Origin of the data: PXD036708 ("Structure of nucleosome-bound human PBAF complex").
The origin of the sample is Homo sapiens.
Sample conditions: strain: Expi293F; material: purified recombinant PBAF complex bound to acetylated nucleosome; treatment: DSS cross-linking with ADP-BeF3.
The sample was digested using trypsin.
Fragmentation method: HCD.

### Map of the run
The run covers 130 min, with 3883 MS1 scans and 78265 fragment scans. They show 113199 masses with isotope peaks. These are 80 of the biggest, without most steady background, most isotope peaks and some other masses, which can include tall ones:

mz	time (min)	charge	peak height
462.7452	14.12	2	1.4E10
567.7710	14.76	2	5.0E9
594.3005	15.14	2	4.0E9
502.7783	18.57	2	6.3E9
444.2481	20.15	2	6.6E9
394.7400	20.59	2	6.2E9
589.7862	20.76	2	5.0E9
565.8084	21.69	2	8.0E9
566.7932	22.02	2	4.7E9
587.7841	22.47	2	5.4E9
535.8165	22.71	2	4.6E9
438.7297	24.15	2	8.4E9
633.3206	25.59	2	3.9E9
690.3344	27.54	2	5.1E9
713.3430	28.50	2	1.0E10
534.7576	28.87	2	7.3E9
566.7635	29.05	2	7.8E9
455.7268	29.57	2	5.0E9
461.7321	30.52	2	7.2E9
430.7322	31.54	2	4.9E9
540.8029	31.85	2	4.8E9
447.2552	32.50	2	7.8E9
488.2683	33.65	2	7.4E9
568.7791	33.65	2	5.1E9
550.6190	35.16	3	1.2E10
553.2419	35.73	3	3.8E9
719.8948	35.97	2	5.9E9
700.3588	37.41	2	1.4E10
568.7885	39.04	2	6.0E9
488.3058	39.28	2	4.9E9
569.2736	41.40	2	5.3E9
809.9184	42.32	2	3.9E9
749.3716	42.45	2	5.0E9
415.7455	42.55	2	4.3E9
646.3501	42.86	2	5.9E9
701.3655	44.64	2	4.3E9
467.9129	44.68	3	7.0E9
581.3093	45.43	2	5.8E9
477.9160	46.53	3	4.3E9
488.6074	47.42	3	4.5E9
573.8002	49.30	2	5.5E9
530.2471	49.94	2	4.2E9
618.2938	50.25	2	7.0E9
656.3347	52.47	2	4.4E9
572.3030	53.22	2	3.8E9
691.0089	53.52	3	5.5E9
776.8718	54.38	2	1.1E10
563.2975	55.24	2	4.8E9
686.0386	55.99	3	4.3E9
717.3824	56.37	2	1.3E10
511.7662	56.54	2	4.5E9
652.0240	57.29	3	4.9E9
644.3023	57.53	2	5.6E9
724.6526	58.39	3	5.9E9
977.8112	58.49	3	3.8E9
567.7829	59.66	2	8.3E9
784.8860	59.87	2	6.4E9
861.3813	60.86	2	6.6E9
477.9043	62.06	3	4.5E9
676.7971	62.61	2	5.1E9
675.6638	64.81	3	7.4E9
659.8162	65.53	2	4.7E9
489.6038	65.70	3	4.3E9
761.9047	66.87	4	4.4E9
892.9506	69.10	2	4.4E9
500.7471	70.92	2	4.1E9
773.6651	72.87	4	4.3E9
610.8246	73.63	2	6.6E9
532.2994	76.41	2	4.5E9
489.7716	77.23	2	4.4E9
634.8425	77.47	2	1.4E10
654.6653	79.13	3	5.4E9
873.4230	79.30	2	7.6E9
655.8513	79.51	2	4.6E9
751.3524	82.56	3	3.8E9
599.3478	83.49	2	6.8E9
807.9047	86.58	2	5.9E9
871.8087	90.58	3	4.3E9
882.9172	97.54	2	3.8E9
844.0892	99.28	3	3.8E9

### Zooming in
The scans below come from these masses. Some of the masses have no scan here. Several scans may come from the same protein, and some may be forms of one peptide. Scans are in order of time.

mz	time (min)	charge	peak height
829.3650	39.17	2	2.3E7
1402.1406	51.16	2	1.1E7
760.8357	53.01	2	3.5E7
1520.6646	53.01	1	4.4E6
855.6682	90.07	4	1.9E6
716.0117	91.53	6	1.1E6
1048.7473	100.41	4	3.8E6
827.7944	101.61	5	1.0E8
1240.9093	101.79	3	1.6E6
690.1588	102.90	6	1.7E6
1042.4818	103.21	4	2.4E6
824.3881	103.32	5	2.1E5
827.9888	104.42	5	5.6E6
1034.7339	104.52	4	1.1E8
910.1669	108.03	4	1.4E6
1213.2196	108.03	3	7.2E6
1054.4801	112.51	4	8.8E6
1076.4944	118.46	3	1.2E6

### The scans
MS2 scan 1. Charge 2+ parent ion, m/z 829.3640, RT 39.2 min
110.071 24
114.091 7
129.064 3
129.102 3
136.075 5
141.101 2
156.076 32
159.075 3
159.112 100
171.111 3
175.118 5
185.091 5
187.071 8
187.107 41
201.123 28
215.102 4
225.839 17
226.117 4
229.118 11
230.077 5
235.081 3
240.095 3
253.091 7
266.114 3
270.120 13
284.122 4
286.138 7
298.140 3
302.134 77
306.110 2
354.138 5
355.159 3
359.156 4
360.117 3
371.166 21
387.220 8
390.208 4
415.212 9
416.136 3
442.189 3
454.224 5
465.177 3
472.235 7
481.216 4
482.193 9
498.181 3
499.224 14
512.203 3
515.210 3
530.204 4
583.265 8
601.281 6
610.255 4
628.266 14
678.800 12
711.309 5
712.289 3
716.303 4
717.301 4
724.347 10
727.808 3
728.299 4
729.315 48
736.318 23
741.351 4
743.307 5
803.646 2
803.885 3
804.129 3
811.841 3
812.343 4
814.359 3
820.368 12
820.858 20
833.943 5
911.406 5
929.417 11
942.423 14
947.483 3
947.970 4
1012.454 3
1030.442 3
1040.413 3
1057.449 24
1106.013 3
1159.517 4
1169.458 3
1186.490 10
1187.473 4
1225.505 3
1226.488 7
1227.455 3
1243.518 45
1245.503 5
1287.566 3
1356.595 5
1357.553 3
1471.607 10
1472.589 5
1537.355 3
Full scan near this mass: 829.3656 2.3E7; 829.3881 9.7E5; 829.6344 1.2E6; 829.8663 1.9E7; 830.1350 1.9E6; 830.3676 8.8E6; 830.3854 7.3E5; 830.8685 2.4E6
What each peak is:
  110.071 imm H
  156.076 y1
  159.075 internal GE-CO
  159.112 a2
  171.111 internal LG
  187.071 internal GE
  187.107 b2
  201.123 internal VT
  215.102 internal VD
  229.118 internal DL
  230.077 internal DN
  253.091 y2-NH3
  270.120 y2
  284.122 b3-H2O
  286.138 internal DLG
  302.134 b3
  354.138 y3-NH3
  359.156 internal TEQ
  371.166 y3
  387.220 a4
  415.212 b4
  454.224 b5-H2O
  472.235 b5
  481.216 y4-H2O
  482.193 y4-NH3
  499.224 y4
  583.265 b6-H2O
  601.281 b6
  610.255 y5-H2O
  628.266 y5
  678.800 y12^2
  711.309 y6-H2O
  712.289 y6-NH3
  716.303 b7
  727.808 y13-NH3^2
  729.315 y6
  736.318 y13^2
  812.343 b8-H2O
  820.368 parent-H2O^2
  820.858 parent-NH3^2
  911.406 b9-H2O
  929.417 b9
  942.423 y8
  1012.454 b10-H2O
  1040.413 y9-NH3
  1057.449 y9
  1159.517 b11
  1169.458 y10-NH3
  1186.490 y10
  1225.505 y11-H2O
  1226.488 y11-NH3
  1243.518 y11
  1287.566 b12
  1356.595 y12
First choice: SVDLGEDNVTEQTNH 0.99

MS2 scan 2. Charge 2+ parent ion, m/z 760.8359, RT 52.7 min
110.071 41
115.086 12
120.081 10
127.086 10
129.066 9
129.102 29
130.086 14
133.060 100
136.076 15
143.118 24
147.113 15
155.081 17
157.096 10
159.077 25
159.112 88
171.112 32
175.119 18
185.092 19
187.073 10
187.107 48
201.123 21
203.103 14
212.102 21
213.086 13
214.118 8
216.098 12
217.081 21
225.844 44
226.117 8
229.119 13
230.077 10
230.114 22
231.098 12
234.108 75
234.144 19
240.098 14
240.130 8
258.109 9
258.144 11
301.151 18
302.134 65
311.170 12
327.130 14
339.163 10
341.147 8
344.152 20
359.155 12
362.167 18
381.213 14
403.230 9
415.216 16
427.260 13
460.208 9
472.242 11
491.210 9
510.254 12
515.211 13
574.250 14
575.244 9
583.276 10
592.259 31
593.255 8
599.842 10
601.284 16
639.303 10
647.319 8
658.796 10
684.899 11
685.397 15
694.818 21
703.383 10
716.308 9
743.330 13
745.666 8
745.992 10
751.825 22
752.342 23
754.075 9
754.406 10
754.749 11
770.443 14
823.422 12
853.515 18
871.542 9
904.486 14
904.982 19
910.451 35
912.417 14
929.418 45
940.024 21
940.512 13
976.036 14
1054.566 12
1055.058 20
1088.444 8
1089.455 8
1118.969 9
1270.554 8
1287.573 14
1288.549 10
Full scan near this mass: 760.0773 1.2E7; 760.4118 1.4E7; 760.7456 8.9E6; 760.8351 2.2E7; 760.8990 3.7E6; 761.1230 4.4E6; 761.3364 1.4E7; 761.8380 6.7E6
Compared with scan 1, this peptide measures about 137.06 Da lighter. Shared peaks include scan 1's b2, b3, b4, b5, b6, b7, b9 and b12. Moved by the same mass: scan 1's y2 to 133.060 (y1 here), y3 to 234.108 (y2 here), y4 to 362.167 (y3 here), y5 to 491.210 (y4 here), y6 to 592.259 (y5 here).
What each peak is:
  133.060 y1
  159.112 a2
  187.107 b2
  216.098 y2-H2O
  217.081 y2-NH3
  234.108 y2
  302.134 b3
  341.147 internal TEQ-H2O
  344.152 y3-H2O
  359.155 internal TEQ
  362.167 y3
  415.216 b4
  472.242 b5
  491.210 y4
  574.250 y5-H2O
  583.276 b6-H2O
  592.259 y5
  601.284 b6
  716.308 b7
  751.825 parent-H2O^2
  929.418 b9
  1088.444 y10-H2O
  1089.455 y10-H2O M+1
  1270.554 b12-NH3
  1287.573 b12
First choice: SVDLGEDNVTEQTN 0.99

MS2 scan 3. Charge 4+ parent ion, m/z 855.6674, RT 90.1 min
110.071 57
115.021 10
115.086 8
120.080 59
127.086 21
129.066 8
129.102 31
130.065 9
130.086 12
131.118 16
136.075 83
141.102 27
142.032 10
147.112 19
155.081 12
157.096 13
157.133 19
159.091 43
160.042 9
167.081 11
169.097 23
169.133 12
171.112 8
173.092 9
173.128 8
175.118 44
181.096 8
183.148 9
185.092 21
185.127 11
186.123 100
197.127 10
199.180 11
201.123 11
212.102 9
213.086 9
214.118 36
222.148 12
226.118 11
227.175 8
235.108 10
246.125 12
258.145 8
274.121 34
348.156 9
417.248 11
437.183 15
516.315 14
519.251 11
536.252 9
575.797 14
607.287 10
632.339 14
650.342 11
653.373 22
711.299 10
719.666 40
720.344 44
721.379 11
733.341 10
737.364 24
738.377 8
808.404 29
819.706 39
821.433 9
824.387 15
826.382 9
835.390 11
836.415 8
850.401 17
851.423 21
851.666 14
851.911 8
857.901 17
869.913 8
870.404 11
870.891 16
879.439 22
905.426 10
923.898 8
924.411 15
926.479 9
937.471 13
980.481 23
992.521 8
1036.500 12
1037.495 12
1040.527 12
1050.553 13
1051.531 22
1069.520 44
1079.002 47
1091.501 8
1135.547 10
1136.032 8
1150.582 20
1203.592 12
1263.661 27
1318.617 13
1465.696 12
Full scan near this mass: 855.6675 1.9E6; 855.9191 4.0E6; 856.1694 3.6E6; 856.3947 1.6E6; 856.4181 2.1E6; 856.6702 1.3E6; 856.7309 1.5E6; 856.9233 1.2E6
What each peak is:
  110.071 imm H
  120.080 imm F
  136.075 imm Y
  157.096 internal PS-CO
  159.091 imm W
  167.081 internal PS-H2O
  173.128 internal VT-CO
  175.118 y1
  185.092 internal PS
  186.123 a2
  199.180 internal II-CO
  201.123 internal VT
  214.118 b2
  227.175 internal II
  235.108 internal YA
  246.125 internal SW-CO
  274.121 internal SW
  348.156 internal PSY
  417.248 y3
  516.315 y4
  519.251 b9^2
  575.797 b10^2
  632.339 b11^2
  653.373 y5
  719.666 y17^3
  733.341 y11^2
  826.382 y12^2
  851.423 parent-NH3^4
  851.666 parent-NH3^4 M+1
  851.911 parent-NH3^4 M+2
  869.913 y13^2
  905.426 y14^2
  924.411 b8
  926.479 y7
  1037.495 b9
  1040.527 y8
  1051.531 b18^2
  1069.520 y26^3
  1079.002 y17^2
  1135.547 y18^2
  1150.582 b10
  1203.592 y9
  1263.661 b11
  1318.617 y10
  1465.696 y11
First choice: NVTEQTNHIIIPSYASWFDYNC[Carbamidomethyl]IHVIER 0.90

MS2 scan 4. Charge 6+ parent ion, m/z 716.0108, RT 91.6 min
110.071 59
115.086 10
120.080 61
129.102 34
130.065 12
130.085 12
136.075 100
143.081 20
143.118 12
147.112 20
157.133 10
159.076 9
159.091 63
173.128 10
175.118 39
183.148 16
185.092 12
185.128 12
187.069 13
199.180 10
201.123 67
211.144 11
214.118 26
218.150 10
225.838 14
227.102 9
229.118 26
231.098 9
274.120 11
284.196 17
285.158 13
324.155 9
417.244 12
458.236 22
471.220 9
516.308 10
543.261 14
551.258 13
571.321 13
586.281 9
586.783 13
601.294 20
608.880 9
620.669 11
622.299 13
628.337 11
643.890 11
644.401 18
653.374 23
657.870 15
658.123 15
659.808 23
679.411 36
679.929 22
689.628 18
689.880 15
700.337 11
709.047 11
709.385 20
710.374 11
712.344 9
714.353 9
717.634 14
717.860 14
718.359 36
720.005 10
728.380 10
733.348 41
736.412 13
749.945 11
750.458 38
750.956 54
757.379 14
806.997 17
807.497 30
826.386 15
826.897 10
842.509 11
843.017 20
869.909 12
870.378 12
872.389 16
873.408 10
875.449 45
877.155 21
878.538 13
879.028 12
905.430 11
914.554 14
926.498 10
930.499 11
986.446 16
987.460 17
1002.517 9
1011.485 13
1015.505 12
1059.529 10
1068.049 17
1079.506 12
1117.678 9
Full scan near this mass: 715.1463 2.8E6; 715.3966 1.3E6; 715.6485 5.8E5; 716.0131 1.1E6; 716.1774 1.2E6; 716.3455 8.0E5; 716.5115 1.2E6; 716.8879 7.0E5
Against scan 3, the neutral mass is about 871.38 Da heavier. The peaks in common include scan 3's y3, y4, y5, y7, y11^2, y12^2, y13^2 and y14^2. Moved by the same mass, divided by the ion's charge: that scan's b10^2 to 1011.485 (b18^2 here), b11^2 to 1068.049 (b19^2 here).
What each peak is:
  110.071 imm H
  120.080 imm F
  136.075 imm Y
  159.091 imm W
  175.118 y1
  417.244 y3
  458.236 b4
  516.308 y4
  543.261 b10^2
  551.258 y12^3
  571.321 b5
  628.337 b6
  653.374 y5
  659.808 y10^2
  733.348 y11^2
  757.379 b7
  826.386 y12^2
  869.909 y13^2
  905.430 y14^2
  926.498 y7
  986.446 b9
  1011.485 b18^2
  1059.529 b19-NH3^2
  1068.049 b19^2
First choice: RSVDLGEDNVTEQTNHIIIPSYASWFDYNC[Carbamidomethyl]IHVIER 0.99

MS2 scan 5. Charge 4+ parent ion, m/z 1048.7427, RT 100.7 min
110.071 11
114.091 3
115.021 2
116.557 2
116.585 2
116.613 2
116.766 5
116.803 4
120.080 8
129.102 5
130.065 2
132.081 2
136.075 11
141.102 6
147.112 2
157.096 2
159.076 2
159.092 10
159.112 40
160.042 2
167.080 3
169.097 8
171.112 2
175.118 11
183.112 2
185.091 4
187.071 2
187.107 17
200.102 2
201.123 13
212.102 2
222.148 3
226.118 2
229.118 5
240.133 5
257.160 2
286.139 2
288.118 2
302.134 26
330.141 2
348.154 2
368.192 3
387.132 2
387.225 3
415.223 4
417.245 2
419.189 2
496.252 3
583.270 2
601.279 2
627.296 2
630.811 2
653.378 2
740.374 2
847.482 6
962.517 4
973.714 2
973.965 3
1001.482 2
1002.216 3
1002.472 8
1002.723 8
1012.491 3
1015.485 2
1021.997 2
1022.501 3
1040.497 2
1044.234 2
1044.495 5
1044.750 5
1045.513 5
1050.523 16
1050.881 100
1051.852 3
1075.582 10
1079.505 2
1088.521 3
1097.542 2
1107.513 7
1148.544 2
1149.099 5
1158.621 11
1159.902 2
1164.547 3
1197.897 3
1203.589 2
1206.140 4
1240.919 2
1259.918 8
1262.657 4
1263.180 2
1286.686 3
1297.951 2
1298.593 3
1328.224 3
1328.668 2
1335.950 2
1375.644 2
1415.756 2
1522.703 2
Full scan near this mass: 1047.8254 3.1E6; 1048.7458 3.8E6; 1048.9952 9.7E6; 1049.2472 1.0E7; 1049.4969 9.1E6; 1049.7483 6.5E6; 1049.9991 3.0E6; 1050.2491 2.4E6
What each peak is:
  110.071 imm H
  120.080 imm F
  136.075 imm Y
  159.092 imm W
  159.112 a2
  169.097 b2-H2O
  175.118 y1
  187.107 b2
  286.139 internal DLG
  302.134 b3
  330.141 internal PSY-H2O
  348.154 internal PSY
  387.225 a4
  415.223 b4
  417.245 y3
  419.189 internal PSYA
  583.270 b6-H2O
  601.279 b6
  630.811 y9^2
  1002.216 y33^4
  1002.472 y33^4 M+1
  1002.723 y33^4 M+2
  1044.234 parent-H2O^4
  1044.495 parent-NH3^4
  1044.750 parent-NH3^4 M+1
  1088.521 y26^3
  1097.542 y8
  1107.513 y17^2
  1197.897 y29^3
  1240.919 y30^3
  1259.918 y31^3
  1335.950 y33^3
  1375.644 y10
  1522.703 y11
First choice: SVDLGEDNVTEQTNHIIIPSYASWFDYNC[Carbamidomethyl]IH[Carbamidomethyl]VIER 0.25 / SVDLGEDNVTEQTNHIIIPSYASWFD[Carbamidomethyl]YNC[Carbamidomethyl]IHVIER 0.10 / none of these 0.65
The doubt is over which residue is modified.

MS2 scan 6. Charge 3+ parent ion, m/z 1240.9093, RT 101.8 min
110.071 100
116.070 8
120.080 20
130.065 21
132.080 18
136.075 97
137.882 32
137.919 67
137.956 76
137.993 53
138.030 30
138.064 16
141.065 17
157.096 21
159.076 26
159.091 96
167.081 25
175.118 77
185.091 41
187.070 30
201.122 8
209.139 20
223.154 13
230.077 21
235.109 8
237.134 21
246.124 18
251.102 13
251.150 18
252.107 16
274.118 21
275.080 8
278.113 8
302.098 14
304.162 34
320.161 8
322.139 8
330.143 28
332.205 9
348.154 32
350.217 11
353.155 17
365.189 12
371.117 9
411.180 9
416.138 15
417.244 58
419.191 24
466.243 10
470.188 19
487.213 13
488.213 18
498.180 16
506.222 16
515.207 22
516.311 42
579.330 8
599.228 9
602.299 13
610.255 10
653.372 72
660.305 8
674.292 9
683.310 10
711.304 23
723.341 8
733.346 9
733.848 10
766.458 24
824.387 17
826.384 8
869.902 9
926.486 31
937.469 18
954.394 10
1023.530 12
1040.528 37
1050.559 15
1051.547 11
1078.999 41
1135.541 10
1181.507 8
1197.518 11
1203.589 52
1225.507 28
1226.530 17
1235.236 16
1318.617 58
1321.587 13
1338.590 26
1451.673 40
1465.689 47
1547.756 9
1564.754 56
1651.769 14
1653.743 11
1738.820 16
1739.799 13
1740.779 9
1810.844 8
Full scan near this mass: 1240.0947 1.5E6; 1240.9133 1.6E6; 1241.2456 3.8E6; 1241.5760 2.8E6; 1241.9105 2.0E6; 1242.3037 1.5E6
Compared with scan 3, this peptide measures about 301.07 Da heavier. Recurring here: that scan's y9, y10, y11, y11^2, y12^2, y13^2, y17^2 and y18^2. Shifted by that mass: scan 3's b9 to 1338.590 (b12 here), b10 to 1451.673 (b13 here), b11 to 1564.754 (b14 here).
What each peak is:
  110.071 imm H
  120.080 imm F
  136.075 imm Y
  157.096 internal PS-CO
  159.076 a2
  159.091 imm W
  167.081 internal PS-H2O
  175.118 y1
  185.091 internal PS
  187.070 b2
  201.122 internal VT
  209.139 internal HV-CO
  223.154 internal HI-CO
  230.077 internal DN
  235.109 internal YA
  237.134 internal HV
  246.124 internal SW-CO
  251.102 internal SY
  251.150 internal HI
  252.107 internal NH
  274.118 internal SW
  275.080 internal NC[Carbamidomethyl]
  278.113 internal YN
  302.098 b3
  304.162 y2
  322.139 internal SYA
  330.143 internal PSY-H2O
  348.154 internal PSY
  350.217 internal IHV
  353.155 internal TNH
  411.180 internal C[Carbamidomethyl]IH
  416.138 b4
  417.244 y3
  419.191 internal PSYA
  466.243 internal TNHI
  487.213 a5
  498.180 b5-NH3
  506.222 internal PSYAS
  515.207 b5
  516.311 y4
  599.228 b6-NH3
  602.299 y9^2
  653.372 y5
  733.346 y11^2
  733.848 y11^2 M+1
  766.458 y6
  826.384 y12^2
  869.902 y13^2
  926.486 y7
  1040.528 y8
  1078.999 y17^2
  1135.541 y18^2
  1197.518 a11
  1203.589 y9
  1225.507 b11
  1235.236 parent-NH3^3
  1318.617 y10
  1338.590 b12
  1451.673 b13
  1465.689 y11
  1564.754 b14
  1651.769 y12
First choice: GEDNVTEQTNHIIIPSYASWFDYNC[Carbamidomethyl]IHVIER 0.99

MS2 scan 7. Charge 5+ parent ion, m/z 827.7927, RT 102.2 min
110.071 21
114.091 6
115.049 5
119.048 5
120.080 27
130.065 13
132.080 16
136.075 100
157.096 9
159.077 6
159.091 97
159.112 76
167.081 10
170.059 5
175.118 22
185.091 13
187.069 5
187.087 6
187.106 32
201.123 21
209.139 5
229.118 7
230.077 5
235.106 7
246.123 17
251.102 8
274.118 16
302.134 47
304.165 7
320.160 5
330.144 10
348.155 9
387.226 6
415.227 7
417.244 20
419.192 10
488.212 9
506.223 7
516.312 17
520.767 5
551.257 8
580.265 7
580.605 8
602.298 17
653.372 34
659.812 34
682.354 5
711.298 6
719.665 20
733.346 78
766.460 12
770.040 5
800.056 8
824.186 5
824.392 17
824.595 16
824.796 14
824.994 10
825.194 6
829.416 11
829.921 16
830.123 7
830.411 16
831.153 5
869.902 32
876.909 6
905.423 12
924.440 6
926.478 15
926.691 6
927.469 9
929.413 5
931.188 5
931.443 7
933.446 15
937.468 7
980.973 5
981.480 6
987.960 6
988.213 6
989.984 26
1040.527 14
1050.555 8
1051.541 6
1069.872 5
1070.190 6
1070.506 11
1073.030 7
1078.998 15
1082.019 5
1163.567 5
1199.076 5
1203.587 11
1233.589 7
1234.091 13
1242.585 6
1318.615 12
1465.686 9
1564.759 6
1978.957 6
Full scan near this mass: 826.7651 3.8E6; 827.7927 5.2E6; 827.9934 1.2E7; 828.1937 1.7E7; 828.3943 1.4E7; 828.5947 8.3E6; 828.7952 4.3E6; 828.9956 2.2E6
Compared with scan 4, this peptide measures about 156.09 Da lighter. The peaks in common include that scan's y4, y5, y7, y10^2, y11^2, y12^3, y13^2 and y14^2. Shifted by that mass, divided by the ion's charge: scan 4's b4 to 302.134 (b3 here), b18^2 to 933.446 (b17^2 here), b19^2 to 989.984 (b18^2 here).
What each peak is:
  110.071 imm H
  120.080 imm F
  136.075 imm Y
  157.096 internal PS-CO
  159.077 internal AS
  159.091 imm W
  159.112 a2
  167.081 internal PS-H2O
  175.118 y1
  185.091 internal PS
  187.069 internal GE
  187.106 b2
  201.123 internal VT
  229.118 internal DL
  230.077 internal DN
  235.106 internal YA
  246.123 internal SW-CO
  251.102 internal SY
  274.118 internal SW
  302.134 b3
  304.165 y2
  330.144 internal PSY-H2O
  348.155 internal PSY
  417.244 y3
  419.192 internal PSYA
  506.223 internal PSYAS
  516.312 y4
  520.767 y8^2
  551.257 y12^3
  580.265 y13^3
  602.298 y9^2
  653.372 y5
  659.812 y10^2
  719.665 y17^3
  733.346 y11^2
  766.460 y6
  824.186 parent-H2O^5
  824.392 parent-NH3^5
  824.595 parent-NH3^5 M+1
  824.796 parent-NH3^5 M+2
  824.994 parent-NH3^5 M+3
  869.902 y13^2
  876.909 b16^2
  905.423 y14^2
  924.440 b17-H2O^2
  926.478 y7
  929.413 b9
  933.446 b17^2
  980.973 b18-H2O^2
  981.480 b18-NH3^2
  989.984 b18^2
  1040.527 y8
  1073.030 b20-H2O^2
  1078.998 y17^2
  1082.019 b20^2
  1163.567 b21^2
  1199.076 b22^2
  1203.587 y9
  1233.589 b23-H2O^2
  1234.091 b23-NH3^2
  1242.585 b23^2
  1318.615 y10
  1465.686 y11
  1978.957 b18
First choice: SVDLGEDNVTEQTNHIIIPSYASWFDYNC[Carbamidomethyl]IHVIER 0.99

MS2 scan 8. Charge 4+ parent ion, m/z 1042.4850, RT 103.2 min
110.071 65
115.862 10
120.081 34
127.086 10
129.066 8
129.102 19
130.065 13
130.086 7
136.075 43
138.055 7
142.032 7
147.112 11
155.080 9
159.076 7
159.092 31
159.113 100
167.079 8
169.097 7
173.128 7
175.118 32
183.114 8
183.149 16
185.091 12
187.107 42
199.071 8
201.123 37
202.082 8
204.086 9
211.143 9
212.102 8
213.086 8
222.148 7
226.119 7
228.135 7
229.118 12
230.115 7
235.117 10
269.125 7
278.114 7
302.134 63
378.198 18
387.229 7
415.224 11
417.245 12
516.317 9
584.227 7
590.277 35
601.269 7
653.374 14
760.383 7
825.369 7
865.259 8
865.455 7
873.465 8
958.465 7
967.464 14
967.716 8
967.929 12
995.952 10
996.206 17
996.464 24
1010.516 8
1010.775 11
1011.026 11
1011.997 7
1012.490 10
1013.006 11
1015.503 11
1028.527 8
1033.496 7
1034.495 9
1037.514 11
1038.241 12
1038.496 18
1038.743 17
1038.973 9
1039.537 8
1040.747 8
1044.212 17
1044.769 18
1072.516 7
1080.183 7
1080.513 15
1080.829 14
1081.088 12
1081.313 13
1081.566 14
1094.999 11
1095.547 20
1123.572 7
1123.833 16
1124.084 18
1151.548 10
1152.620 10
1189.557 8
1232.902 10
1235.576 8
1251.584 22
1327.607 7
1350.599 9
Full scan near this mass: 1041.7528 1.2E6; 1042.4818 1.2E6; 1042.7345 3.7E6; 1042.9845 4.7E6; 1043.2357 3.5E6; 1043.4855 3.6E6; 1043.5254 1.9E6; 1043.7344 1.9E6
What each peak is: nothing assigned
First choice: none found

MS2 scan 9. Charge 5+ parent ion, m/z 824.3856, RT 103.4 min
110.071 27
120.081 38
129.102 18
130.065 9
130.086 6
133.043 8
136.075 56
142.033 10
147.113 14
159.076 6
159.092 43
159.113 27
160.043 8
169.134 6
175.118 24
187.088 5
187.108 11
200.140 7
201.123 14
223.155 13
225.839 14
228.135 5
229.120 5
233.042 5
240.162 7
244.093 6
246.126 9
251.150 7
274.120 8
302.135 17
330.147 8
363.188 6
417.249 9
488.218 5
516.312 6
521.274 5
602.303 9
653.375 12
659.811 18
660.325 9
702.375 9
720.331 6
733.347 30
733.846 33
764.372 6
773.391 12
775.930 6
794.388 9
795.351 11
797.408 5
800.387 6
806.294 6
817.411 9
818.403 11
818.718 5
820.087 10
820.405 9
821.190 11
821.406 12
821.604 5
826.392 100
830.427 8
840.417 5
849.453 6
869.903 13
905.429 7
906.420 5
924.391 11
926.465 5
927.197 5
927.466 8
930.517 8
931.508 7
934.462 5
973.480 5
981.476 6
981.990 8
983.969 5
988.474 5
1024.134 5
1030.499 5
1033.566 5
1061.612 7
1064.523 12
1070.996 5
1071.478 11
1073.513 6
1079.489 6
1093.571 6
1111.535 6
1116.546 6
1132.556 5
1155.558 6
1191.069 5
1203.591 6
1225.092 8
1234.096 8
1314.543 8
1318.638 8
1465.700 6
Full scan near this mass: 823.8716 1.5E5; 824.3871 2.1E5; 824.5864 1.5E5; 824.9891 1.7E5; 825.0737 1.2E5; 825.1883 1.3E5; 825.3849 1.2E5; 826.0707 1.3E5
What each peak is:
  110.071 imm H
  120.081 imm F
  133.043 imm C(cam)
  136.075 imm Y
  159.076 internal AS
  159.092 imm W
  159.113 a2
  175.118 y1
  187.108 b2
  201.123 internal VT
  223.155 internal HI-CO
  229.120 internal DL
  246.126 internal SW-CO
  251.150 internal HI
  274.120 internal SW
  302.135 b3
  417.249 y3
  516.312 y4
  602.303 y9^2
  653.375 y5
  659.811 y10^2
  733.347 y11^2
  733.846 y11^2 M+1
  826.392 y12^2
  869.903 y13^2
  905.429 y14^2
  981.476 b18^2
  1064.523 b20-H2O^2
  1073.513 b20^2
  1203.591 y9
  1225.092 b23-H2O^2
  1234.096 b23^2
  1318.638 y10
  1465.700 y11
First choice: SVDLGEDN[Ammonia-loss]VTEQTNHIIIPSYASWFDYNC[Carbamidomethyl]IHVIER 0.15 / SVDLGEDNVTEQTN[Ammonia-loss]HIIIPSYASWFDYNC[Carbamidomethyl]IHVIER 0.15 / SVDLGEDNVTEQ[Ammonia-loss]TNHIIIPSYASWFDYNC[Carbamidomethyl]IHVIER 0.05 / none of these 0.65
The doubt is over which residue is modified.

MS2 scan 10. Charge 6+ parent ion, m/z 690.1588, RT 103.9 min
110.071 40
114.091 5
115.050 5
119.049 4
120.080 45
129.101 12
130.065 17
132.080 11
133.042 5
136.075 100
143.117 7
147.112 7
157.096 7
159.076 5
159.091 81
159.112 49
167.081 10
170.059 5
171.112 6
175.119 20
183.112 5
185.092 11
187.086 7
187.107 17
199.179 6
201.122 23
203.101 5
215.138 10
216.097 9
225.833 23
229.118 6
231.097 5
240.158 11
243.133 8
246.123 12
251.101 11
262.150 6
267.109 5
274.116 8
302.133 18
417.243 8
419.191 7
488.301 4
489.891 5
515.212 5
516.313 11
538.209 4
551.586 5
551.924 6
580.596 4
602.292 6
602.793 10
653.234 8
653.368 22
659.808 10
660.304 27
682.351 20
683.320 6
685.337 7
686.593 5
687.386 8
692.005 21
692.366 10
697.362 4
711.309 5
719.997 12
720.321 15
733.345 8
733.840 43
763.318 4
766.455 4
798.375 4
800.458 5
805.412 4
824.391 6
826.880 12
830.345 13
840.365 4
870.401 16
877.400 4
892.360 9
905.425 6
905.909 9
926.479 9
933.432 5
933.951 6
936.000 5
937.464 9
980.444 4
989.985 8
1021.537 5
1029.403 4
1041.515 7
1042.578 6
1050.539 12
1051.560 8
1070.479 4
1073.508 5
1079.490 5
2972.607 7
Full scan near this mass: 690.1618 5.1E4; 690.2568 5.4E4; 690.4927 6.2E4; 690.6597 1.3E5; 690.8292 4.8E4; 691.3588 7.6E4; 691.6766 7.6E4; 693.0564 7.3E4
Against scan 7, this peptide measures about 0.98 Da heavier. Shared peaks include that scan's b17^2, b18^2, y1, y3, y4, y5, y6 and y7. Moved by the same mass, divided by the ion's charge: scan 7's y8 to 1041.515, y9^2 to 602.793, y10^2 to 660.304, y11^2 to 733.840, y12^3 to 551.586.
What each peak is:
  110.071 imm H
  120.080 imm F
  133.042 imm C(cam)
  136.075 imm Y
  143.117 internal LG-CO
  157.096 internal PS-CO
  159.076 internal AS
  159.091 imm W
  159.112 a2
  167.081 internal PS-H2O
  171.112 internal LG
  175.119 y1
  183.112 internal VT-H2O
  185.092 internal PS
  187.107 b2
  201.122 internal VT
  203.101 internal TE-CO
  215.138 internal IE-CO
  216.097 internal TN
  229.118 internal DL
  231.097 internal TE
  243.133 internal IE
  246.123 internal SW-CO
  251.101 internal SY
  274.116 internal SW
  302.133 b3
  417.243 y3
  419.191 internal PSYA
  516.313 y4
  551.586 y12^3
  551.924 y12^3 M+1
  580.596 y13^3
  602.793 y9^2
  653.368 y5
  660.304 y10^2
  719.997 y17^3
  733.840 y11^2
  766.455 y6
  826.880 y12^2
  830.345 b8
  870.401 y13^2
  905.909 y14^2
  926.479 y7
  933.432 b17^2
  989.985 b18^2
  1041.515 y8
  1070.479 y17-H2O^2
  1073.508 b20-NH3^2
  1079.490 y17^2
First choice: SVDLGEDNVTEQTNHIIIPSYASWFDYN[Deamidated]C[Carbamidomethyl]IHVIER 0.98

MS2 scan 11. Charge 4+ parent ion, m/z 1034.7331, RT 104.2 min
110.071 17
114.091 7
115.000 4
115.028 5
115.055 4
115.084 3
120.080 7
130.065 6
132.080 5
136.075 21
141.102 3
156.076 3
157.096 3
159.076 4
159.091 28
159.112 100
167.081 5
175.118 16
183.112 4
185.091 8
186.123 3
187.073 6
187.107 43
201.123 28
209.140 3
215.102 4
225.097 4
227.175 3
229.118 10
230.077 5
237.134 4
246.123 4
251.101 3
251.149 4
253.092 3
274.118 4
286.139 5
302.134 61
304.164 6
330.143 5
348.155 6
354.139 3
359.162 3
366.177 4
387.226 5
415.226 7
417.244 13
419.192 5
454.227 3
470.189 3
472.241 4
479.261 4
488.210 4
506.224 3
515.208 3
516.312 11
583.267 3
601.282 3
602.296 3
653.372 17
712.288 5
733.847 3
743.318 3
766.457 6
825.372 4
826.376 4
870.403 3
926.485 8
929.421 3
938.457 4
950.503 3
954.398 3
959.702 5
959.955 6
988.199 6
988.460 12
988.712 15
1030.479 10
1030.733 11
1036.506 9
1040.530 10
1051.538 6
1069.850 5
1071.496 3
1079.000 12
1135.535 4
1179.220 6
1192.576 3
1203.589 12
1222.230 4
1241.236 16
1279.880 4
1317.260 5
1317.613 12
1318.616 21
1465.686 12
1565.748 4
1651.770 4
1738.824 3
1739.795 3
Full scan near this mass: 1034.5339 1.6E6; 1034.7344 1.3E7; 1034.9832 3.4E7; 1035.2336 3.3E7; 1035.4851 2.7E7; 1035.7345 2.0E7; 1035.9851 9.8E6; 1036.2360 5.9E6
Same neutral mass as scan 10, at another charge and at about the same time. A modification may sit on another residue here, which would move the fragments between the two sites. Shared peaks include that scan's b2, b3, y1, y3, y4, y5, y6 and y7.
What each peak is:
  110.071 imm H
  120.080 imm F
  136.075 imm Y
  157.096 internal PS-CO
  159.076 internal AS
  159.091 imm W
  159.112 a2
  167.081 internal PS-H2O
  175.118 y1
  183.112 internal VT-H2O
  185.091 internal PS
  187.073 internal GE
  187.107 b2
  201.123 internal VT
  209.140 internal HV-CO
  215.102 internal VD
  225.097 internal N[Deamidated]H-CO
  227.175 internal II
  229.118 internal DL
  230.077 internal DN
  237.134 internal HV
  246.123 internal SW-CO
  251.101 internal SY
  251.149 internal HI
  253.092 internal N[Deamidated]H
  274.118 internal SW
  286.139 internal DLG
  302.134 b3
  304.164 y2
  330.143 internal PSY-H2O
  348.155 internal PSY
  354.139 internal TN[Deamidated]H
  366.177 internal N[Deamidated]HI
  417.244 y3
  419.192 internal PSYA
  454.227 b5-H2O
  472.241 b5
  479.261 internal N[Deamidated]HII
  506.224 internal PSYAS
  516.312 y4
  583.267 b6-H2O
  601.282 b6
  602.296 y9^2
  653.372 y5
  766.457 y6
  826.376 y12^2
  926.485 y7
  929.421 b9
  1030.479 b10
  1040.530 y8
  1069.850 y26^3
  1079.000 y17^2
  1135.535 y18^2
  1179.220 y29^3
  1203.589 y9
  1222.230 y30^3
  1241.236 y31^3
  1317.260 y33^3
  1318.616 y10
  1465.686 y11
  1651.770 y12
First choice: SVDLGEDNVTEQTN[Deamidated]HIIIPSYASWFDYNC[Carbamidomethyl]IHVIER 0.65 / SVDLGEDN[Deamidated]VTEQTNHIIIPSYASWFDYNC[Carbamidomethyl]IHVIER 0.15 / SVDLGEDNVTEQ[Deamidated]TNHIIIPSYASWFDYNC[Carbamidomethyl]IHVIER 0.10 / SVDLGEDNVTEQTNHIIIPSYASWFDYNC[Carbamidomethyl]IHVIER as its M+1 isotope 0.05

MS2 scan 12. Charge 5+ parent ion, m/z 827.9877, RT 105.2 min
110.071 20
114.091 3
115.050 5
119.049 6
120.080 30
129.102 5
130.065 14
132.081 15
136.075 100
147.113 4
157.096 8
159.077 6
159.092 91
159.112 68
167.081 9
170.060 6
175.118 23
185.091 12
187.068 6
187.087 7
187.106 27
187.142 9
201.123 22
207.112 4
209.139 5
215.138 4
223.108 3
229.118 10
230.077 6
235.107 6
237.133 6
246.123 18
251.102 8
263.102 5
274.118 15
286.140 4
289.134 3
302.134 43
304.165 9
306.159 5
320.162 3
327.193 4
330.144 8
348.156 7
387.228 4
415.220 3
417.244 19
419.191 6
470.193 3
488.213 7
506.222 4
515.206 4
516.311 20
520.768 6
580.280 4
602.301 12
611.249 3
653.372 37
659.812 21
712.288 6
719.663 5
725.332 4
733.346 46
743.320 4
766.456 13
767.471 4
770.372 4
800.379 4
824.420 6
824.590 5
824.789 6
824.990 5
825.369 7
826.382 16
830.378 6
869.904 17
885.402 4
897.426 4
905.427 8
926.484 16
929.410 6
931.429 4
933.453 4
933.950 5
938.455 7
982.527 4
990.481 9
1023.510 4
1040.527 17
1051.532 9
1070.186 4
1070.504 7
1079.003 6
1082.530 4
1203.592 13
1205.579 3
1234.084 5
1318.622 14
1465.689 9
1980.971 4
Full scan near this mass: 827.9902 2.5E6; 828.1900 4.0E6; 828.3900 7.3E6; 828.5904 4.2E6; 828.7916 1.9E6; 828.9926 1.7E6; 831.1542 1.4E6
Same neutral mass as scan 10, at another charge. A modification may sit on another residue here, which would move the fragments between the two sites. The peaks in common include scan 10's b2, b3, y1, y3, y4, y5, y6 and y7.
What each peak is:
  110.071 imm H
  120.080 imm F
  136.075 imm Y
  157.096 internal PS-CO
  159.077 internal AS
  159.092 imm W
  159.112 a2
  167.081 internal PS-H2O
  175.118 y1
  185.091 internal PS
  187.106 b2
  201.123 internal VT
  207.112 internal YA-CO
  209.139 internal HV-CO
  223.108 internal SY-CO
  229.118 internal DL
  230.077 internal DN
  235.107 internal YA
  237.133 internal HV
  246.123 internal SW-CO
  251.102 internal SY
  263.102 internal FD
  274.118 internal SW
  286.140 internal DLG
  302.134 b3
  304.165 y2
  327.193 y5^2
  330.144 internal PSY-H2O
  348.156 internal PSY
  415.220 b4
  417.244 y3
  419.191 internal PSYA
  506.222 internal PSYAS
  516.311 y4
  520.768 y8^2
  580.280 y13^3
  602.301 y9^2
  653.372 y5
  659.812 y10^2
  719.663 y17^3
  733.346 y11^2
  766.456 y6
  824.590 parent-NH3^5
  824.789 parent-NH3^5 M+1
  824.990 parent-NH3^5 M+2
  826.382 y12^2
  869.904 y13^2
  905.427 y14^2
  926.484 y7
  929.410 b9
  933.950 b17^2
  990.481 b18^2
  1023.510 y8-NH3
  1040.527 y8
  1079.003 y17^2
  1082.530 b20^2
  1203.592 y9
  1234.084 b23-H2O^2
  1318.622 y10
  1465.689 y11
First choice: SVDLGEDNVTEQTN[Deamidated]HIIIPSYASWFDYNC[Carbamidomethyl]IHVIER 0.65 / SVDLGEDN[Deamidated]VTEQTNHIIIPSYASWFDYNC[Carbamidomethyl]IHVIER 0.15 / SVDLGEDNVTEQ[Deamidated]TNHIIIPSYASWFDYNC[Carbamidomethyl]IHVIER 0.10
The doubt is over which residue is modified.

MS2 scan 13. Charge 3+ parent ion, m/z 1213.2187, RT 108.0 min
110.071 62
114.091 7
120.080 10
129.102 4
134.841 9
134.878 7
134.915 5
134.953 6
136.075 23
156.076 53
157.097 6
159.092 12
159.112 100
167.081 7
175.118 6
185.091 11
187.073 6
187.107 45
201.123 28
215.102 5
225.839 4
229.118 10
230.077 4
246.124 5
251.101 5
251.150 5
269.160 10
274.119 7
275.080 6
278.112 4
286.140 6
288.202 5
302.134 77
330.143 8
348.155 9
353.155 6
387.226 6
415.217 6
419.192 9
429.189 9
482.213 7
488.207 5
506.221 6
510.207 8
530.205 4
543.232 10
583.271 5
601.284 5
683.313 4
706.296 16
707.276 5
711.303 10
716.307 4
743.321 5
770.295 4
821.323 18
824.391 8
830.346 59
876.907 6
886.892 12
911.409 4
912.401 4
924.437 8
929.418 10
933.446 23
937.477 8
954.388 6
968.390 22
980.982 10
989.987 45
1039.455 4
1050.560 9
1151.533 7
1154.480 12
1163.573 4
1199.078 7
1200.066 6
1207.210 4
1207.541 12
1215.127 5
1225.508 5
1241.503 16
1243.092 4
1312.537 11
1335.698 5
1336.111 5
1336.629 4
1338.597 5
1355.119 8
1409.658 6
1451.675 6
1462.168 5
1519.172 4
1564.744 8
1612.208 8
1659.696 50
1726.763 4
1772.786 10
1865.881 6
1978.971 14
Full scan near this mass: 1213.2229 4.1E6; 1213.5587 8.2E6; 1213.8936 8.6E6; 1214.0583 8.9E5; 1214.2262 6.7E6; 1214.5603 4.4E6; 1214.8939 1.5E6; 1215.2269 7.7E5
Compared with scan 7, this peptide measures about 497.29 Da lighter. Recurring here: scan 7's b3, b9, b16^2, b17^2, b18, b18^2, b21^2 and b22^2. Moved by the same mass: that scan's y5 to 156.076 (y1 here), y6 to 269.160 (y2 here), y7 to 429.189 (y3 here), y8 to 543.232 (y4 here), y9 to 706.296 (y5 here).
What each peak is:
  110.071 imm H
  120.080 imm F
  136.075 imm Y
  156.076 y1
  157.097 internal PS-CO
  159.092 imm W
  159.112 a2
  167.081 internal PS-H2O
  185.091 internal PS
  187.107 b2
  201.123 internal VT
  215.102 y3^2
  229.118 internal DL
  230.077 internal DN
  246.124 internal SW-CO
  251.101 internal SY
  251.150 y2-H2O
  269.160 y2
  274.119 internal SW
  275.080 internal NC[Carbamidomethyl]
  278.112 internal YN
  286.140 internal DLG
  302.134 b3
  330.143 internal PSY-H2O
  348.155 internal PSY
  353.155 internal TNH
  415.217 b4
  419.192 internal PSYA
  429.189 y3
  506.221 internal PSYAS
  543.232 y4
  583.271 b6-H2O
  601.284 b6
  706.296 y5
  716.307 b7
  821.323 y6
  830.346 b8
  876.907 b16^2
  886.892 y14^2
  911.409 b9-H2O
  912.401 b9-NH3
  924.437 b17-H2O^2
  929.418 b9
  933.446 b17^2
  968.390 y7
  980.982 b18-H2O^2
  989.987 b18^2
  1154.480 y8
  1163.573 b21^2
  1199.078 b22^2
  1207.210 parent-H2O^3
  1207.541 parent-NH3^3
  1241.503 y9
  1312.537 y10
  1355.119 y22^2
  1519.172 y25^2
  1612.208 y27^2
  1659.696 y13
  1772.786 y14
  1865.881 b17
  1978.971 b18
First choice: SVDLGEDNVTEQTNHIIIPSYASWFDYNC[Carbamidomethyl]IH 0.99

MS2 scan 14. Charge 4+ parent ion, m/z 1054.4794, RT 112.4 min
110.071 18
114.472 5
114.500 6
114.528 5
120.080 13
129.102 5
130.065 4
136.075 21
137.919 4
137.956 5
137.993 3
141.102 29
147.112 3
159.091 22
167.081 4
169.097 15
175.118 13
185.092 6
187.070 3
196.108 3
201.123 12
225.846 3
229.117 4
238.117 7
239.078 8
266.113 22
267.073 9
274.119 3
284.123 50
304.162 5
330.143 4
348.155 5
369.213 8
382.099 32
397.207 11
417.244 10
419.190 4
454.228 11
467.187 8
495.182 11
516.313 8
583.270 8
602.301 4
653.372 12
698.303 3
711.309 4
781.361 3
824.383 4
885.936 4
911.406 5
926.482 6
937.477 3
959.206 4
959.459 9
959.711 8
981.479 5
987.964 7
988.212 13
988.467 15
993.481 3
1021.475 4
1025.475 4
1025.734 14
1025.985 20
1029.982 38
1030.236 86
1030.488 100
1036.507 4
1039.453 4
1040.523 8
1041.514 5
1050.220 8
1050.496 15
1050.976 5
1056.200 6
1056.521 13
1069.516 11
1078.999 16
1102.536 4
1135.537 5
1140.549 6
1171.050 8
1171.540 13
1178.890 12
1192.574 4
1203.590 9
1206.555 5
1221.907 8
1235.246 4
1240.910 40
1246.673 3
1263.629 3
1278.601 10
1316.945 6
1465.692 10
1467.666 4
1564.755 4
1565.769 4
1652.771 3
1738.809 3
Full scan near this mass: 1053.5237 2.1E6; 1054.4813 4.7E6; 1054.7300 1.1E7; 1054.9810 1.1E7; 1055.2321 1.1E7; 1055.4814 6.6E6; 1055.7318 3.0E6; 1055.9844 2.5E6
Against scan 7, the neutral mass is about 79.96 Da heavier. The peaks in common include scan 7's y4, y5, y7, y8, y9, y9^2, y11 and y17^2. Shifted by that mass, divided by the ion's charge: that scan's b2 to 267.073, b3 to 382.099, b18^2 to 1029.982.
What each peak is:
  110.071 imm H
  120.080 imm F
  136.075 imm Y
  159.091 imm W
  167.081 internal PS-H2O
  169.097 b2-H3PO4
  175.118 y1
  185.092 internal PS
  187.070 internal GE
  201.123 internal VT
  229.117 internal DL
  239.078 a2
  267.073 b2
  274.119 internal SW
  284.123 b3-H3PO4
  304.162 y2
  330.143 internal PSY-H2O
  348.155 internal PSY
  382.099 b3
  397.207 b4-H3PO4
  417.244 y3
  419.190 internal PSYA
  454.228 b5-H3PO4
  467.187 a4
  495.182 b4
  516.313 y4
  583.270 b6-H3PO4
  602.301 y9^2
  653.372 y5
  698.303 b7-H3PO4
  911.406 b9-H3PO4
  926.482 y7
  959.206 y32^4
  959.459 y32^4 M+1
  959.711 y32^4 M+2
  987.964 y33^4
  988.212 y33^4 M+1
  988.467 y33^4 M+2
  1029.982 b18^2
  1040.523 y8
  1050.220 parent-NH3^4
  1069.516 y26^3
  1078.999 y17^2
  1102.536 y27^3
  1135.537 y18^2
  1140.549 y28^3
  1178.890 y29^3
  1203.590 y9
  1221.907 y30^3
  1240.910 y31^3
  1278.601 y32^3
  1316.945 y33^3
  1465.692 y11
  1738.809 y13
First choice: S[Phospho]VDLGEDNVTEQTNHIIIPSYASWFDYNC[Carbamidomethyl]IHVIER 0.98

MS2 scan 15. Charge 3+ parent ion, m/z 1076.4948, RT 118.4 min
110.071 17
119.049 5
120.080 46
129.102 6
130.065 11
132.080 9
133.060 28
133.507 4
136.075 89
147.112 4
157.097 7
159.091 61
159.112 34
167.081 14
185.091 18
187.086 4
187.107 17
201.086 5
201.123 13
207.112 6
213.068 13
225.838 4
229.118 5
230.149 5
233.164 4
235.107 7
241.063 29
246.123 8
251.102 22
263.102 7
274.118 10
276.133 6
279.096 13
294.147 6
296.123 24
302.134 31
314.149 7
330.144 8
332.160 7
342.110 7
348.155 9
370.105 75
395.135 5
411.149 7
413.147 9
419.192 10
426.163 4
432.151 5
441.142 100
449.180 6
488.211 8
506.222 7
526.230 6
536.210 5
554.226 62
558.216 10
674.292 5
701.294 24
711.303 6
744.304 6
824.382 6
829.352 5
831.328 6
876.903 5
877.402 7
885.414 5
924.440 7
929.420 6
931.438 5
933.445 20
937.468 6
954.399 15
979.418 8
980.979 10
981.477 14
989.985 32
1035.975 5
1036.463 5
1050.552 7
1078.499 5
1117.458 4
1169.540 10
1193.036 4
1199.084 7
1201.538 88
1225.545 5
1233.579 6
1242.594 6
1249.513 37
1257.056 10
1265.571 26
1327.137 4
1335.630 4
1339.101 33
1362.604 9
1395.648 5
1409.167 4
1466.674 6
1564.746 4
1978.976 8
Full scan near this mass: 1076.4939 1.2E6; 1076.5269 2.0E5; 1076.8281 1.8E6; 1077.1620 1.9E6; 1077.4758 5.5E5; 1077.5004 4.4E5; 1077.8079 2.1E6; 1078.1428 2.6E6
Compared with scan 13, this peptide measures about 410.17 Da lighter. Recurring here: scan 13's b2, b3, b9, b16^2, b17^2, b18, b18^2 and b22^2. Moved by the same mass: scan 13's y4 to 133.060 (y1 here), y5 to 296.123 (y2 here), y6 to 411.149 (y3 here), y7 to 558.216 (y4 here), y8 to 744.304 (y5 here).
What each peak is:
  110.071 imm H
  120.080 imm F
  133.060 y1
  136.075 imm Y
  159.091 imm W
  159.112 a2
  187.107 b2
  279.096 y2-NH3
  296.123 y2
  302.134 b3
  330.144 internal PSY-H2O
  348.155 internal PSY
  411.149 y3
  419.192 internal PSYA
  426.163 internal FDY
  449.180 internal WFD
  506.222 internal PSYAS
  536.210 internal SWFD
  558.216 y4
  744.304 y5
  831.328 y6
  876.903 b16^2
  877.402 b16^2 M+1
  924.440 b17-H2O^2
  929.420 b9
  933.445 b17^2
  980.979 b18-H2O^2
  981.477 b18-NH3^2
  989.985 b18^2
  1199.084 b22^2
  1233.579 b23-H2O^2
  1242.594 b23^2
  1249.513 y10
  1335.630 b24^2
  1362.604 y11
  1409.167 b25^2
  1466.674 b26^2
  1978.976 b18
First choice: SVDLGEDNVTEQTNHIIIPSYASWFDYN 0.90

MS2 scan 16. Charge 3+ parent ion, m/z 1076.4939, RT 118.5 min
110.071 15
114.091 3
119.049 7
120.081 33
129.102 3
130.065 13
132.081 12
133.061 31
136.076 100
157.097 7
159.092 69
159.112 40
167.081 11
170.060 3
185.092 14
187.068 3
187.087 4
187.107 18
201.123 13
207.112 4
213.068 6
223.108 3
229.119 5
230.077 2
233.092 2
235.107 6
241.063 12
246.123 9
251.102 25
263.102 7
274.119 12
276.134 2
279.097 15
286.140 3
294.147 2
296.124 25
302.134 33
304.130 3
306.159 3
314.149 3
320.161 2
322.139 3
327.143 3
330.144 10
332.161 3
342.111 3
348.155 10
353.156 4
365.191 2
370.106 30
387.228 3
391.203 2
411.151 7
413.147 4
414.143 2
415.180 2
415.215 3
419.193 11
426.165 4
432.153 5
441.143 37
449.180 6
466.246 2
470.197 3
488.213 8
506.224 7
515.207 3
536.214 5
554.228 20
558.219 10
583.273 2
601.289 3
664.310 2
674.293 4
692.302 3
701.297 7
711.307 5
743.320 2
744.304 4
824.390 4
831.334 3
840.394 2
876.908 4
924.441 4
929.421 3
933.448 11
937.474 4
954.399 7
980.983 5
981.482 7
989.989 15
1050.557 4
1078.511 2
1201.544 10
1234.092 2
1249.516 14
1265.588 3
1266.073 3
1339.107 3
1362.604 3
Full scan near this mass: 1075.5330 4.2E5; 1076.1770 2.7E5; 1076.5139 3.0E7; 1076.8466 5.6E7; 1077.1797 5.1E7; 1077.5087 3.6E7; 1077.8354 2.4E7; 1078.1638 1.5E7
Same precursor as scan 15 and at about the same time. Shared peaks include that scan's y1, y2, y3, y4, y5, y6, y10 and y11.
What each peak is:
  110.071 imm H
  120.081 imm F
  133.061 y1
  136.076 imm Y
  157.097 internal PS-CO
  159.092 imm W
  159.112 a2
  167.081 internal PS-H2O
  185.092 internal PS
  187.107 b2
  201.123 internal VT
  207.112 internal YA-CO
  223.108 internal SY-CO
  229.119 internal DL
  230.077 internal DN
  233.092 internal SY-H2O
  235.107 internal YA
  246.123 internal SW-CO
  251.102 internal SY
  263.102 internal FD
  274.119 internal SW
  279.097 y2-NH3
  286.140 internal DLG
  296.124 y2
  302.134 b3
  304.130 internal SYA-H2O
  322.139 internal SYA
  330.144 internal PSY-H2O
  348.155 internal PSY
  353.156 internal TNH
  365.191 internal NHI
  411.151 y3
  415.180 internal DLGE
  415.215 b4
  419.193 internal PSYA
  426.165 internal FDY
  449.180 internal WFD
  506.224 internal PSYAS
  536.214 internal SWFD
  558.219 y4
  583.273 b6-H2O
  692.302 internal PSYASW
  744.304 y5
  831.334 y6
  876.908 b16^2
  924.441 b17-H2O^2
  929.421 b9
  933.448 b17^2
  980.983 b18-H2O^2
  981.482 b18-NH3^2
  989.989 b18^2
  1234.092 b23-NH3^2
  1249.516 y10
  1362.604 y11
First choice: SVDLGEDNVTEQTNHIIIPSYASWFDYN 0.99

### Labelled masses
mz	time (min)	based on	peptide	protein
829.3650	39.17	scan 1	SVDLGEDNVTEQTNH	SMARCC1
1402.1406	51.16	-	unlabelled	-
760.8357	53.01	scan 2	SVDLGEDNVTEQTN	SMARCC1
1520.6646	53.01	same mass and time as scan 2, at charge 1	SVDLGEDNVTEQTN	SMARCC1
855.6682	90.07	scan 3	NVTEQTNHIIIPSYASWFDYNC[Carbamidomethyl]IHVIER	SMARCC1
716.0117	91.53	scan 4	RSVDLGEDNVTEQTNHIIIPSYASWFDYNC[Carbamidomethyl]IHVIER	SMARCC1
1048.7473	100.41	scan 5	SVDLGEDNVTEQTNHIIIPSYASWFDYNC[Carbamidomethyl]IH[Carbamidomethyl]VIER (only a guess)	SMARCC1, if the peptide is right
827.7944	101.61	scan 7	SVDLGEDNVTEQTNHIIIPSYASWFDYNC[Carbamidomethyl]IHVIER	SMARCC1
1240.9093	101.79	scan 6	GEDNVTEQTNHIIIPSYASWFDYNC[Carbamidomethyl]IHVIER	SMARCC1
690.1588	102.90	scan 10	SVDLGEDNVTEQTNHIIIPSYASWFDYN[Deamidated]C[Carbamidomethyl]IHVIER	SMARCC1
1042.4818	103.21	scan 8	unlabelled	-
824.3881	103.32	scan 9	SVDLGEDN[Ammonia-loss]VTEQTNHIIIPSYASWFDYNC[Carbamidomethyl]IHVIER (only a guess)	SMARCC1, if the peptide is right
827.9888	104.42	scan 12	SVDLGEDNVTEQTN[Deamidated]HIIIPSYASWFDYNC[Carbamidomethyl]IHVIER (site uncertain)	SMARCC1
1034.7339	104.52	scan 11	SVDLGEDNVTEQTN[Deamidated]HIIIPSYASWFDYNC[Carbamidomethyl]IHVIER (modification uncertain)	SMARCC1
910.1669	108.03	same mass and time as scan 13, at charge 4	SVDLGEDNVTEQTNHIIIPSYASWFDYNC[Carbamidomethyl]IH	SMARCC1
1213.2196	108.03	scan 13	SVDLGEDNVTEQTNHIIIPSYASWFDYNC[Carbamidomethyl]IH	SMARCC1
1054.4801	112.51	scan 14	S[Phospho]VDLGEDNVTEQTNHIIIPSYASWFDYNC[Carbamidomethyl]IHVIER	SMARCC1
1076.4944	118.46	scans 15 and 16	SVDLGEDNVTEQTNHIIIPSYASWFDYN	SMARCC1

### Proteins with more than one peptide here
- Scans 1, 2, 3, 4, 6, 7, 10, 11, 12, 13, 14, 15 and 16: 8 peptides of SWI/SNF complex subunit SMARCC1 (SMARCC1, Q92922). These scans cover residues 433-468 of its 1105 residues. Scans 5 and 9 may belong here too.